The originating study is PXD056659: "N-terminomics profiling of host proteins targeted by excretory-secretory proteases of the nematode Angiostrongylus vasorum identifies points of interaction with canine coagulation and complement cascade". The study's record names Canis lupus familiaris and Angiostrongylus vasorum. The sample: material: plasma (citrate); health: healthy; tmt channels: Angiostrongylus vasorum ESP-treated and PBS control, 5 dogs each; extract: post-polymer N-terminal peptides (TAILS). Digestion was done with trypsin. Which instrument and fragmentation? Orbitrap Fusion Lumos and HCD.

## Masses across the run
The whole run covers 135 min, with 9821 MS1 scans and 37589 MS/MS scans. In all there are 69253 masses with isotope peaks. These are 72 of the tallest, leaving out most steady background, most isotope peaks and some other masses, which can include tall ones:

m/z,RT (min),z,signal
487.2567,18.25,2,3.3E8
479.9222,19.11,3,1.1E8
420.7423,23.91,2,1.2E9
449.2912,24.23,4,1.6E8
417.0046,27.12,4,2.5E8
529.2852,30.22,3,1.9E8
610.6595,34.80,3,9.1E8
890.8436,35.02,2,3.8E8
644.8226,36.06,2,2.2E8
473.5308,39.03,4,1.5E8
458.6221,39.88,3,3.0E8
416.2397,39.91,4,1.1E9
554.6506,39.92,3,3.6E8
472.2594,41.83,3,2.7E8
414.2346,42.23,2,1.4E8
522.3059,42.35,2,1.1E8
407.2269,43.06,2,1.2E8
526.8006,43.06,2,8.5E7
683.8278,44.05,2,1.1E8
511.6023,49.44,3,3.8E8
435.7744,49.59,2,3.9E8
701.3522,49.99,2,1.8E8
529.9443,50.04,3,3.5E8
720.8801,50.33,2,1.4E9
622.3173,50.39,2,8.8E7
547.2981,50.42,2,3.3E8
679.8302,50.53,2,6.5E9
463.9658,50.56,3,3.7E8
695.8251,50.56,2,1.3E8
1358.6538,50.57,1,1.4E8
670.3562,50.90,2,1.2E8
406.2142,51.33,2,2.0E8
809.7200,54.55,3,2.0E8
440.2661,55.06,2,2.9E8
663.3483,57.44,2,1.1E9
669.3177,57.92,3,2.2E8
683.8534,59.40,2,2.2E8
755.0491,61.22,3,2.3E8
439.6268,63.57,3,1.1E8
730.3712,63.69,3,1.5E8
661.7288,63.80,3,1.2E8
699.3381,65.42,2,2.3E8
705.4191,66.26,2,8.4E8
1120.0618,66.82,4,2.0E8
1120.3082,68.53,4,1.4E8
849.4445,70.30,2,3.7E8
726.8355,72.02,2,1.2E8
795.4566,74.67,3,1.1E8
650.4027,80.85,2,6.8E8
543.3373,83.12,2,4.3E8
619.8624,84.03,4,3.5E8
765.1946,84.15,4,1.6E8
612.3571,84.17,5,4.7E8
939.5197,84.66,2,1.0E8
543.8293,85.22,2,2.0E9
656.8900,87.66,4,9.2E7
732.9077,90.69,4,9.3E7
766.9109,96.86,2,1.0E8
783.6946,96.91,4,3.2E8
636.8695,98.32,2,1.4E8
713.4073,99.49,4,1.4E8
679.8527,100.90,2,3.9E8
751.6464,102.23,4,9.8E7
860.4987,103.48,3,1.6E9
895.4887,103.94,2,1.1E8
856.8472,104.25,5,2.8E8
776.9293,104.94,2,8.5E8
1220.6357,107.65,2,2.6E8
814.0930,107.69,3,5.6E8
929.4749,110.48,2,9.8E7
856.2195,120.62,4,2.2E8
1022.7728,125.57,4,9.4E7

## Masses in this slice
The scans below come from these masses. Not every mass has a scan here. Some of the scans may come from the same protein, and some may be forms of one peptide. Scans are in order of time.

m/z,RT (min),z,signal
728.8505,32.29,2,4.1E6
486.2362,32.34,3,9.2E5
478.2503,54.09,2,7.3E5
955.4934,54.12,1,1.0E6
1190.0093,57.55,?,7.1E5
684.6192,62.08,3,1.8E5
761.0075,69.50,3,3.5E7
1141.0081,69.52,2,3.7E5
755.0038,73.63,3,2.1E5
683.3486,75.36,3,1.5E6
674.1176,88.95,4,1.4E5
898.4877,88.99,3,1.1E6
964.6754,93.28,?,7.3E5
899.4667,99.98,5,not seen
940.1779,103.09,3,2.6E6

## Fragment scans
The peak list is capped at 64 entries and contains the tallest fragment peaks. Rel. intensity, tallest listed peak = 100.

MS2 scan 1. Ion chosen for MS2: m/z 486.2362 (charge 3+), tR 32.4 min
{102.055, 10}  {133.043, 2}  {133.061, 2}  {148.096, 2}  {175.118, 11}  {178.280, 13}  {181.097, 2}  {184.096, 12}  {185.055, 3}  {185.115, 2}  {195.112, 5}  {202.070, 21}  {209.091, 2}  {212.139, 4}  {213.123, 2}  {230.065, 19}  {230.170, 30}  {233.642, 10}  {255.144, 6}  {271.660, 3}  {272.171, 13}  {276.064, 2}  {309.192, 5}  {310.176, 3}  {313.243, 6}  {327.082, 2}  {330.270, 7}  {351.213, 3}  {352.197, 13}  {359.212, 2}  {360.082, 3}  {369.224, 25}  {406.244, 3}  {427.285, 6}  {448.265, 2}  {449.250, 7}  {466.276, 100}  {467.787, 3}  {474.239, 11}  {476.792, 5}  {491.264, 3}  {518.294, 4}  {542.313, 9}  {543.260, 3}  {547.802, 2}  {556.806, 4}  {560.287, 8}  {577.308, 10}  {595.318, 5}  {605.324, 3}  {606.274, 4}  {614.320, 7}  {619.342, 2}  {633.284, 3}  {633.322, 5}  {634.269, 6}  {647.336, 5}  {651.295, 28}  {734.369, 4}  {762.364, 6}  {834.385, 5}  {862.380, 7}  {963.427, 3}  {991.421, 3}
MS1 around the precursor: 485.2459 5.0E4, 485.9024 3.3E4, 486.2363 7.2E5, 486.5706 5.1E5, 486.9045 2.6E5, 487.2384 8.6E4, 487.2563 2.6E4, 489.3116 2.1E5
Labelled peaks: {"y1": 175.118, "y2": 272.171, "y3": 369.224, "y3(2+)": 185.115, "y4": 466.276, "y4(2+)": 233.642, "y5": 595.318, "b1": 359.212, "b2": 474.239, "b3": 634.269, "b4": 862.380, "b5": 991.421, "y2-17": 255.144, "y3-18": 351.213, "y3-17": 352.197, "y4-18": 448.265, "y4-17": 449.250, "y5-18": 577.308, "b8-17(2+)": 633.284, "a3": 606.274, "a4": 834.385, "a5": 963.427, "internal PP": 195.112, "internal DC[+57.0215]": 276.064, "imm E": 102.055, "imm C(cam)": 133.043, "whole tag": 230.170}
ID: [+229.1629]-EDC[+57.0215]K[+100.0160]EPPPR
Posterior probability: 90%
Source protein: Complement factor H (CFH, A0A8C0S2A6, Canis lupus)

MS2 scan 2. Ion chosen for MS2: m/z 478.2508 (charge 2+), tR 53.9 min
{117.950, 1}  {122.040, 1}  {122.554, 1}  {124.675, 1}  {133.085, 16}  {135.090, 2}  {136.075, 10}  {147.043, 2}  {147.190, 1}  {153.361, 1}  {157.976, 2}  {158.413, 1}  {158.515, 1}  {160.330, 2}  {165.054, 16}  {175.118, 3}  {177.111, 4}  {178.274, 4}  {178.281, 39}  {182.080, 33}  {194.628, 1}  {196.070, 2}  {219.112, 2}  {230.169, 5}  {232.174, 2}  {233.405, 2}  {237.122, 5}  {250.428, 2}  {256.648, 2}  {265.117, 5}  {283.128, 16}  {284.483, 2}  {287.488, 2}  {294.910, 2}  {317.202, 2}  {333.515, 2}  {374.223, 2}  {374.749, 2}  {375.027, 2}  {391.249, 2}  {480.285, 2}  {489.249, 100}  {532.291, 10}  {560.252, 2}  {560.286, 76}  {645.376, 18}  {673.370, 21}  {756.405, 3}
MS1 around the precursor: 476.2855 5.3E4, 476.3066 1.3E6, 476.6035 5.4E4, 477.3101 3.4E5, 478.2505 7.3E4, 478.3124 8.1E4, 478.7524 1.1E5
Labelled peaks: {"y1": 182.080, "y2": 283.128, "b1": 317.202, "b2": 374.223, "b3": 489.249, "b4": 560.286, "b5": 673.370, "y2-18": 265.117, "b6-18": 756.405, "a4": 532.291, "a5": 645.376, "imm Y": 136.075, "whole tag": 230.169}
ID: [+229.1629]-SGDAITY
Posterior probability: 99%
Source protein: Complement factor H (CFH, A0A8C0S2A6, Canis lupus)

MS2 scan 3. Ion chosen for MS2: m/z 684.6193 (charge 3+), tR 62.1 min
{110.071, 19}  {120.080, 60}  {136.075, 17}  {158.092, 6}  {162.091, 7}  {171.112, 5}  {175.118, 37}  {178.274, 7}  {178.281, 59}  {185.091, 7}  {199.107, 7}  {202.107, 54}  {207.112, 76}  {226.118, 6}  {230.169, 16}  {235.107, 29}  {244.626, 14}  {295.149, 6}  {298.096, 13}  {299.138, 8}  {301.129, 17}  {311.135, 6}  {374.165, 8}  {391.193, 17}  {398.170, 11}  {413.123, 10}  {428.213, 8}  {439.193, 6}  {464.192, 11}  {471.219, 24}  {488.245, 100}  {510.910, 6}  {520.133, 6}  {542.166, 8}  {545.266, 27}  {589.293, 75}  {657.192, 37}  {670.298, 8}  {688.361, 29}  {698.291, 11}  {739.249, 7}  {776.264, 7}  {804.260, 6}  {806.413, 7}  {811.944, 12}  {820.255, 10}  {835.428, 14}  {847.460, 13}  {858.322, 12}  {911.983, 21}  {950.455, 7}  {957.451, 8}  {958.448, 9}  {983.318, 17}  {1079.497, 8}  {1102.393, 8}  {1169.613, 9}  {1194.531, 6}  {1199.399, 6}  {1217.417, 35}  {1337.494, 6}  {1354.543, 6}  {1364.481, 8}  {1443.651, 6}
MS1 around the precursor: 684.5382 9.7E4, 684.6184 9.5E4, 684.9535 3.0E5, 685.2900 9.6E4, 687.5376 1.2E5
Labelled peaks: {"y1": 175.118, "y3": 391.193, "y4": 488.245, "y4(2+)": 244.626, "y5": 589.293, "y5(2+)": 295.149, "y6": 688.361, "y7": 835.428, "y8": 950.455, "y9": 1079.497, "y10": 1194.531, "y11": 1354.543, "b2": 235.107, "b3": 398.170, "b5": 698.291, "b6": 858.322, "b8": 1102.393, "b9": 1217.417, "b10": 1364.481, "y1-17": 158.092, "y3-17": 374.165, "y4-17": 471.219, "b9-18": 1199.399, "a2": 207.112, "a5": 670.298, "internal TP-28": 171.112, "internal PS": 185.091, "internal TP": 199.107, "internal HC[+57.0215]": 298.096, "internal YH": 301.129, "internal HC[+57.0215]D": 413.123, "internal YYH": 464.192, "internal C[+57.0215]DED": 520.133, "internal HC[+57.0215]DE": 542.166, "imm H": 110.071, "imm F": 120.080, "imm Y": 136.075}
ID: SFYYHC[+57.0215]DEDFVTPSER
Posterior probability: 99%
Source protein: Complement factor H (CFH, A0A8C0S2A6, Canis lupus)

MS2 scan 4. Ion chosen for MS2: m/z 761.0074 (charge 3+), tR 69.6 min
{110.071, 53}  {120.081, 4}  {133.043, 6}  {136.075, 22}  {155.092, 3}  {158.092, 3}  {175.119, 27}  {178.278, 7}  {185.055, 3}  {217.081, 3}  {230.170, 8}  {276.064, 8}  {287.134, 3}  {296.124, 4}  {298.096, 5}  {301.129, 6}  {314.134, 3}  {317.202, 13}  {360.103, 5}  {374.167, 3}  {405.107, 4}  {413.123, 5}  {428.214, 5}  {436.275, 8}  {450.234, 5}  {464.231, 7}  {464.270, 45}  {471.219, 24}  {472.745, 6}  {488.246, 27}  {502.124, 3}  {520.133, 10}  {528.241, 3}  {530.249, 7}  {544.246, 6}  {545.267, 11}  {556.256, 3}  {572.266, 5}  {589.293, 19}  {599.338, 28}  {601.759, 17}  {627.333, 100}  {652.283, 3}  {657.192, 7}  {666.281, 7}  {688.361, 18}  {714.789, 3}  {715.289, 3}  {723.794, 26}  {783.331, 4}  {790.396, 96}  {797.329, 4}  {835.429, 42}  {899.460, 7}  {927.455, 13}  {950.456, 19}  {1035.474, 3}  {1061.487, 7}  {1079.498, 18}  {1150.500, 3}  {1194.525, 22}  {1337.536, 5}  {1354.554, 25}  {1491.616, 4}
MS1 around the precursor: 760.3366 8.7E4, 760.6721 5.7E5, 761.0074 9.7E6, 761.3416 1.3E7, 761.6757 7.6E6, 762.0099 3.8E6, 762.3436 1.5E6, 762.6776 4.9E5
Compared with scan 3, this peptide measures about 229.16 Da heavier. Recurring here: that scan's y4, y5, y6, y7, y8, y9, y10 and y11. Shifted by that mass: that scan's b2 to 464.270, b3 to 627.333, b5 to 927.455.
Labelled peaks: {"y1": 175.119, "y4": 488.246, "y5": 589.293, "y6": 688.361, "y7": 835.429, "y8": 950.456, "y9": 1079.498, "y10": 1194.525, "y11": 1354.554, "y12": 1491.616, "b1": 317.202, "b2": 464.270, "b3": 627.333, "b4": 790.396, "b5": 927.455, "b5(2+)": 464.231, "b6(2+)": 544.246, "b7(2+)": 601.759, "b8(2+)": 666.281, "b9(2+)": 723.794, "b10(2+)": 797.329, "y1-17": 158.092, "y2-17": 287.134, "y3-17": 374.167, "y4-17": 471.219, "y5-17": 572.266, "y9-18": 1061.487, "y11-17": 1337.536, "b9-18(2+)": 714.789, "a2": 436.275, "a3": 599.338, "a5": 899.460, "internal SE": 217.081, "internal C[+57.0215]D": 276.064, "internal PSE-18": 296.124, "internal HC[+57.0215]": 298.096, "internal YH": 301.129, "internal PSE": 314.134, "internal DED": 360.103, "internal C[+57.0215]DE": 405.107, "internal HC[+57.0215]D": 413.123, "internal C[+57.0215]DED": 520.133, "imm H": 110.071, "imm F": 120.081, "imm C(cam)": 133.043, "imm Y": 136.075, "whole tag": 230.170, "b9-18(2+) iso1": 715.289}
ID: [+229.1629]-SFYYHC[+57.0215]DEDFVTPSER
Posterior probability: 99%
Source protein: Complement factor H (CFH, A0A8C0S2A6, Canis lupus)

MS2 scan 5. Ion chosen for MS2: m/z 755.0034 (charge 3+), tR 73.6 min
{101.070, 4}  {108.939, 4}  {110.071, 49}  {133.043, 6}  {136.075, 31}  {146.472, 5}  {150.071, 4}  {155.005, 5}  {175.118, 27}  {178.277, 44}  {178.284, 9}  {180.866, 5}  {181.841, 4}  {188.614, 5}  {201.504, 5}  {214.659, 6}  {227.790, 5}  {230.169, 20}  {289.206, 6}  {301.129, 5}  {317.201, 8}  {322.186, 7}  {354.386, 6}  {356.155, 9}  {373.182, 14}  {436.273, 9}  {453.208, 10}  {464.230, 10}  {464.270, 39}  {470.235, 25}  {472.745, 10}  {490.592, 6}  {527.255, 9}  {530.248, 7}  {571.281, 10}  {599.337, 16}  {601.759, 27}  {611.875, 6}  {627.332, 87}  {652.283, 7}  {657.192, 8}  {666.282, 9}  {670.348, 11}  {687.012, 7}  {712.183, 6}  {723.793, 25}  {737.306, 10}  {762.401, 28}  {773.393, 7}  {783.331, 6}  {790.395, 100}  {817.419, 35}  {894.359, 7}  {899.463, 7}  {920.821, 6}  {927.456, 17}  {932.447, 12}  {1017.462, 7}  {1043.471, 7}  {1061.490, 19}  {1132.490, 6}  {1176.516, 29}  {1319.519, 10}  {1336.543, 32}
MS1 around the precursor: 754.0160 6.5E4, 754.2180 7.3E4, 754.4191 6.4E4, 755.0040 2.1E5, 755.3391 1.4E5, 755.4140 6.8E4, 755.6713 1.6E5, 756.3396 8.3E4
Relative to scan 4, this peptide measures about 18.01 Da lighter. The peaks in common include scan 4's b3, b4, b5, b5(2+), b7(2+), b8(2+), b9(2+) and y1. Moved by the same mass: that scan's y4 to 470.235, y5 to 571.281, y6 to 670.348, y7 to 817.419, y8 to 932.447.
Labelled peaks: {"y1": 175.118, "y3": 373.182, "y4": 470.235, "y5": 571.281, "y6": 670.348, "y7": 817.419, "y8": 932.447, "y9": 1061.490, "y10": 1176.516, "y11": 1336.543, "y12(2+)": 737.306, "b1": 317.201, "b2": 464.270, "b3": 627.332, "b4": 790.395, "b5": 927.456, "b5(2+)": 464.230, "b7(2+)": 601.759, "b8(2+)": 666.282, "b9(2+)": 723.793, "y3-17": 356.155, "y4-17": 453.208, "y9-18": 1043.471, "y11-17": 1319.519, "a1": 289.206, "a2": 436.273, "a3": 599.337, "a4": 762.401, "a5": 899.463, "internal YH": 301.129, "imm H": 110.071, "imm C(cam)": 133.043, "imm Y": 136.075, "whole tag": 230.169}
ID: [+229.1629]-SFYYHC[+57.0215]DEDFVTPS[-18.0106]ER
Posterior probability: 65%
Next best: [+229.1629]-SFYYHC[+57.0215]DEDFVTPSE[-18.0106]R, probability 25%
Localization is not certain.
Source protein: Complement factor H (CFH, A0A8C0S2A6, Canis lupus)

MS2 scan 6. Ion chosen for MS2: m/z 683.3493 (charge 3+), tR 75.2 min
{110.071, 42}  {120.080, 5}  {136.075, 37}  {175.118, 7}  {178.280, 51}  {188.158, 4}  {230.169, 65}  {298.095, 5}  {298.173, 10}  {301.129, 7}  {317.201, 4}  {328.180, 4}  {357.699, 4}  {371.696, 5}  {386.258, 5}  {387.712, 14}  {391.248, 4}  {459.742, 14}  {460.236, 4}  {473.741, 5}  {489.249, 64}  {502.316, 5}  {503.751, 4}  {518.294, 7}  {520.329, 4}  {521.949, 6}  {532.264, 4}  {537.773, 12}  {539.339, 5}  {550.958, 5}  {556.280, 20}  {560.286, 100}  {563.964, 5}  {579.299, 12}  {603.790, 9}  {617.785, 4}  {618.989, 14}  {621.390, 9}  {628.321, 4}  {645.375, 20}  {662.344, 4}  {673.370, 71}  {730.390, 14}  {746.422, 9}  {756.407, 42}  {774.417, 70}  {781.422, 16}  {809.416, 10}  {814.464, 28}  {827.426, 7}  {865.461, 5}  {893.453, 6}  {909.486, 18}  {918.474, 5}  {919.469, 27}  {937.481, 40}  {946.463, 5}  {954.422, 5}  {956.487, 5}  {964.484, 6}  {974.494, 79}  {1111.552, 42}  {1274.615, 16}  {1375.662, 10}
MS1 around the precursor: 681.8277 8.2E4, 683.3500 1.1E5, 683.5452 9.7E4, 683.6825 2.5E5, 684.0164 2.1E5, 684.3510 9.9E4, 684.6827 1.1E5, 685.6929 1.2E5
Compared with scan 2, the neutral mass is about 1092.54 Da heavier. Shared peaks include that scan's b1, b3, b4 and b5. Shifted by that mass: that scan's y1 to 1274.615 (y8 here), y2 to 1375.662 (y9 here).
Labelled peaks: {"y5": 814.464, "y6": 974.494, "y7": 1111.552, "y7(2+)": 556.280, "y8": 1274.615, "y9": 1375.662, "b1": 317.201, "b3": 489.249, "b4": 560.286, "b5": 673.370, "b6": 774.417, "b7": 937.481, "b8(2+)": 537.773, "b9(2+)": 617.785, "y6-18": 956.487, "b6-18": 756.407, "b7-18": 919.469, "a5": 645.375, "a6": 746.422, "a7": 909.486, "internal HC[+57.0215]": 298.095, "internal YH": 301.129, "internal K[+229.1629]SG": 502.316, "internal C[+57.0215]K[+229.1629]": 518.294, "internal C[+57.0215]K[+229.1629]SG": 662.344, "imm H": 110.071, "imm F": 120.080, "imm Y": 136.075, "whole tag": 230.169}
ID: [+229.1629]-SGDAITYHC[+57.0215]K[+229.1629]SGFF
Posterior probability: 99%
Source protein: Complement factor H (CFH, A0A8C0S2A6, Canis lupus)

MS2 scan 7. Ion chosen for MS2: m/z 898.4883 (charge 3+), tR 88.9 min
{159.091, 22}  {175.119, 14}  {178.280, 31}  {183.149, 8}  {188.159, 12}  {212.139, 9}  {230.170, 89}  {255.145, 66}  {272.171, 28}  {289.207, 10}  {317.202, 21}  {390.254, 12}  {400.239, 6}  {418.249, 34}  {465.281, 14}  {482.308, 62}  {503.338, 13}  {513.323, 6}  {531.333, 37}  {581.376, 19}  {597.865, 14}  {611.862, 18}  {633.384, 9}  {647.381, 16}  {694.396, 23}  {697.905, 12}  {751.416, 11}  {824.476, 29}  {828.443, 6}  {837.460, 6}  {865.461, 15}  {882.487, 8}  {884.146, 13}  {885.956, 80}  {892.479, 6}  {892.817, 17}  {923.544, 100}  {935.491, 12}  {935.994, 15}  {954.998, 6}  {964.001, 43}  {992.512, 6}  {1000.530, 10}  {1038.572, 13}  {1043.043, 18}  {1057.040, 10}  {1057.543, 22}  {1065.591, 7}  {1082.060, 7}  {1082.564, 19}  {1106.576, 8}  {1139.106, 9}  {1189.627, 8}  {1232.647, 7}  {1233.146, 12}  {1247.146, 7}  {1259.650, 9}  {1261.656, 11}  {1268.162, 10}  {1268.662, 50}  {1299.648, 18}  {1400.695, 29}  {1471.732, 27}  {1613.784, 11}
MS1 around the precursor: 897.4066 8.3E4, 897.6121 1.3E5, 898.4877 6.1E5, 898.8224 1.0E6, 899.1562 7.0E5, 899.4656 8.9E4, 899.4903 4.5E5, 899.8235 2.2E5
Labelled peaks: {"y1": 175.119, "y2": 272.171, "y4": 482.308, "y5": 581.376, "y7": 824.476, "y8": 923.544, "y9": 1038.572, "y11": 1299.648, "y12": 1400.695, "y13": 1471.732, "y16(2+)": 1000.530, "y17(2+)": 1082.060, "b1": 317.202, "b2": 418.249, "b3": 531.333, "b4": 694.396, "b5": 751.416, "b6": 865.461, "b7(2+)": 611.862, "b8(2+)": 647.381, "b9(2+)": 697.905, "b11(2+)": 828.443, "b12(2+)": 885.956, "b13(2+)": 935.491, "b14(2+)": 964.001, "b15(2+)": 1057.040, "b16(2+)": 1106.576, "y2-17": 255.145, "y4-17": 465.281, "b2-18": 400.239, "b3-18": 513.323, "b14-18(2+)": 954.998, "a1": 289.207, "a2": 390.254, "a3": 503.338, "a6": 837.460, "precursor-18(3+)": 892.479, "precursor-17(3+)": 892.817, "imm W": 159.091, "whole tag": 230.170, "b13(2+) iso1": 935.994, "b15(2+) iso1": 1057.543}
ID: [+229.1629]-STIYGNK[+229.1629]ATC[+57.0215]TDVGWVPLPR
Posterior probability: 99%
Source protein: Complement factor H (CFH, A0A8C0S2A6, Canis lupus)

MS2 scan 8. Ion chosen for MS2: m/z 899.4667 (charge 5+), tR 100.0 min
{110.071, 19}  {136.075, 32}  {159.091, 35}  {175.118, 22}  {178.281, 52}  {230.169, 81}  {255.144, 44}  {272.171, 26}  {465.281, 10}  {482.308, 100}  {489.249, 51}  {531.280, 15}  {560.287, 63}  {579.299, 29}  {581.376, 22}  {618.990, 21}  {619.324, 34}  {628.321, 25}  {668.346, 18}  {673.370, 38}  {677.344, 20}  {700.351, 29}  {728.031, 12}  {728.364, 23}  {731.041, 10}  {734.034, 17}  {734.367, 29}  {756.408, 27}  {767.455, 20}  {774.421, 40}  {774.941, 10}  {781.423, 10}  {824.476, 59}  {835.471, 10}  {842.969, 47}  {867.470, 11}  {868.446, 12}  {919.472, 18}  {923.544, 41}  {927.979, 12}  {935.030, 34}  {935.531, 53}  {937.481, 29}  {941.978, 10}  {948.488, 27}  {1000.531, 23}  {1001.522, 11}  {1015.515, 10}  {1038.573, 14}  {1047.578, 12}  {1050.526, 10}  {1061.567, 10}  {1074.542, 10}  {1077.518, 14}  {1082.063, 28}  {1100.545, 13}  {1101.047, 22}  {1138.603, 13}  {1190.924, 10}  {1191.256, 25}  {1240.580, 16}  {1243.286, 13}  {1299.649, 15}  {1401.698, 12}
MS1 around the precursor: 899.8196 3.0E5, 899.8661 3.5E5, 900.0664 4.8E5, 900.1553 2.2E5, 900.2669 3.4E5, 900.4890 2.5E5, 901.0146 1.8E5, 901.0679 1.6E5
Compared with scan 7, this peptide measures about 1799.85 Da heavier. Recurring here: that scan's y4, y5, y7, y8, y9, y11, y16(2+) and y17(2+).
Labelled peaks: {"y1": 175.118, "y2": 272.171, "y4": 482.308, "y5": 581.376, "y6": 767.455, "y7": 824.476, "y8": 923.544, "y9": 1038.573, "y11": 1299.649, "y16(2+)": 1000.531, "y17(2+)": 1082.063, "y18(2+)": 1138.603, "b3": 489.249, "b4": 560.287, "b5": 673.370, "b6": 774.421, "b7": 937.481, "b8": 1074.542, "b10(3+)": 531.280, "b12(2+)": 868.446, "b12(3+)": 579.299, "b13(2+)": 941.978, "b13(3+)": 628.321, "b14(2+)": 1015.515, "b14(3+)": 677.344, "b26(3+)": 1190.924, "y2-17": 255.144, "y4-17": 465.281, "b6-18": 756.408, "b7-18": 919.472, "b16-18(2+)": 1100.545, "b16-17(2+)": 1101.047, "imm H": 110.071, "imm Y": 136.075, "imm W": 159.091, "whole tag": 230.169, "b26(3+) iso1": 1191.256}
ID: [+229.1629]-SGDAITYHC[+57.0215]K[+229.1629]SGFFSTIYGNK[+229.1629]ATC[+57.0215]TDVGWVPLPR
Posterior probability: 99%
Source protein: Complement factor H (CFH, A0A8C0S2A6, Canis lupus)

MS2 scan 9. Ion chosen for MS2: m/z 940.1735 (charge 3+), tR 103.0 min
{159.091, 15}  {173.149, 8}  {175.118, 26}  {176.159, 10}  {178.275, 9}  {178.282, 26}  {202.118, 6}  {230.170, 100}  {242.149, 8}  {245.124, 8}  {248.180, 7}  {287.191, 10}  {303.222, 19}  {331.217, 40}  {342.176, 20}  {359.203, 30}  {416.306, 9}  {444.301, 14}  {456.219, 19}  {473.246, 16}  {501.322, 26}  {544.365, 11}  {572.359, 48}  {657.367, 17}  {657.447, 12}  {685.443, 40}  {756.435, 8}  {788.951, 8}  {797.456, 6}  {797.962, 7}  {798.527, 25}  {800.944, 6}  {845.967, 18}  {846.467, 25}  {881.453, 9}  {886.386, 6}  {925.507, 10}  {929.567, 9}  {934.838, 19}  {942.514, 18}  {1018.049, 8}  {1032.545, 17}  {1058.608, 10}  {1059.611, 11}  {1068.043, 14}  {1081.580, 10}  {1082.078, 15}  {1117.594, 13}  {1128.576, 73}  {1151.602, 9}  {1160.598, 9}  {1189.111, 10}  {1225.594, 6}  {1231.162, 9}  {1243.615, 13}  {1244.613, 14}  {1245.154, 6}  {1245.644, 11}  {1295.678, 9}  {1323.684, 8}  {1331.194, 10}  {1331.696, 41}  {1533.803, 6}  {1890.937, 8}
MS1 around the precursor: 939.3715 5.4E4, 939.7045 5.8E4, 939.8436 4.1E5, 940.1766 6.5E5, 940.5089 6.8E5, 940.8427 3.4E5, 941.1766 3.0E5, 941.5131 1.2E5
Labelled peaks: {"y1": 175.118, "y3": 359.203, "y4": 473.246, "y6": 657.367, "y7": 756.435, "y8": 942.514, "y10": 1128.576, "y11": 1243.615, "b1": 331.217, "b2": 444.301, "b3": 501.322, "b4": 572.359, "b5": 685.443, "b6": 798.527, "b7": 929.567, "b8": 1058.608, "b11(2+)": 845.967, "b15(2+)": 1081.580, "y2-17": 245.124, "y3-17": 342.176, "y4-17": 456.219, "y11-18": 1225.594, "a1": 303.222, "a2": 416.306, "a4": 544.365, "a5": 657.447, "internal LGA": 242.149, "imm W": 159.091, "whole tag": 230.170, "b11(2+) iso1": 846.467, "b8 iso1": 1059.611, "b15(2+) iso1": 1082.078, "y11 iso1": 1244.613}
ID: [+229.1629]-TLGAIIMEC[+57.0215]K[+229.1629]N[+0.9840]GEWVALNPSR
Posterior probability: 99%
Source protein: Complement factor H (CFH, A0A8C0S2A6, Canis lupus)

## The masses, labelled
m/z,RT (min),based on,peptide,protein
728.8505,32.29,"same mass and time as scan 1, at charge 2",[+229.1629]-EDC[+57.0215]K[+100.0160]EPPPR,CFH
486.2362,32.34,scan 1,[+229.1629]-EDC[+57.0215]K[+100.0160]EPPPR,CFH
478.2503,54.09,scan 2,[+229.1629]-SGDAITY,CFH
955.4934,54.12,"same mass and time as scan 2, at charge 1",[+229.1629]-SGDAITY,CFH
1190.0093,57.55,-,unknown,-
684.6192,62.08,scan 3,SFYYHC[+57.0215]DEDFVTPSER,CFH
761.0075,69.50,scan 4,[+229.1629]-SFYYHC[+57.0215]DEDFVTPSER,CFH
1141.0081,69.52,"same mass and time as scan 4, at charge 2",[+229.1629]-SFYYHC[+57.0215]DEDFVTPSER,CFH
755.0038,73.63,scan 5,[+229.1629]-SFYYHC[+57.0215]DEDFVTPS[-18.0106]ER (site uncertain),CFH
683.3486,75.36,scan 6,[+229.1629]-SGDAITYHC[+57.0215]K[+229.1629]SGFF,CFH
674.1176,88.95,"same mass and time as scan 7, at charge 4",[+229.1629]-STIYGNK[+229.1629]ATC[+57.0215]TDVGWVPLPR,CFH
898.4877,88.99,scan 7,[+229.1629]-STIYGNK[+229.1629]ATC[+57.0215]TDVGWVPLPR,CFH
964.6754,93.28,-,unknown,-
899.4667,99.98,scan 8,[+229.1629]-SGDAITYHC[+57.0215]K[+229.1629]SGFFSTIYGNK[+229.1629]ATC[+57.0215]TDVGWVPLPR,CFH
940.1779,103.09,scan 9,[+229.1629]-TLGAIIMEC[+57.0215]K[+229.1629]N[+0.9840]GEWVALNPSR,CFH

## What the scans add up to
- Scans 1, 2, 3, 4, 5, 6, 7, 8 and 9: 7 peptides of Complement factor H (CFH, A0A8C0S2A6, Canis lupus). These scans cover residues 19-27, 58-78, 286-319 and 350-365 of its 1233 residues.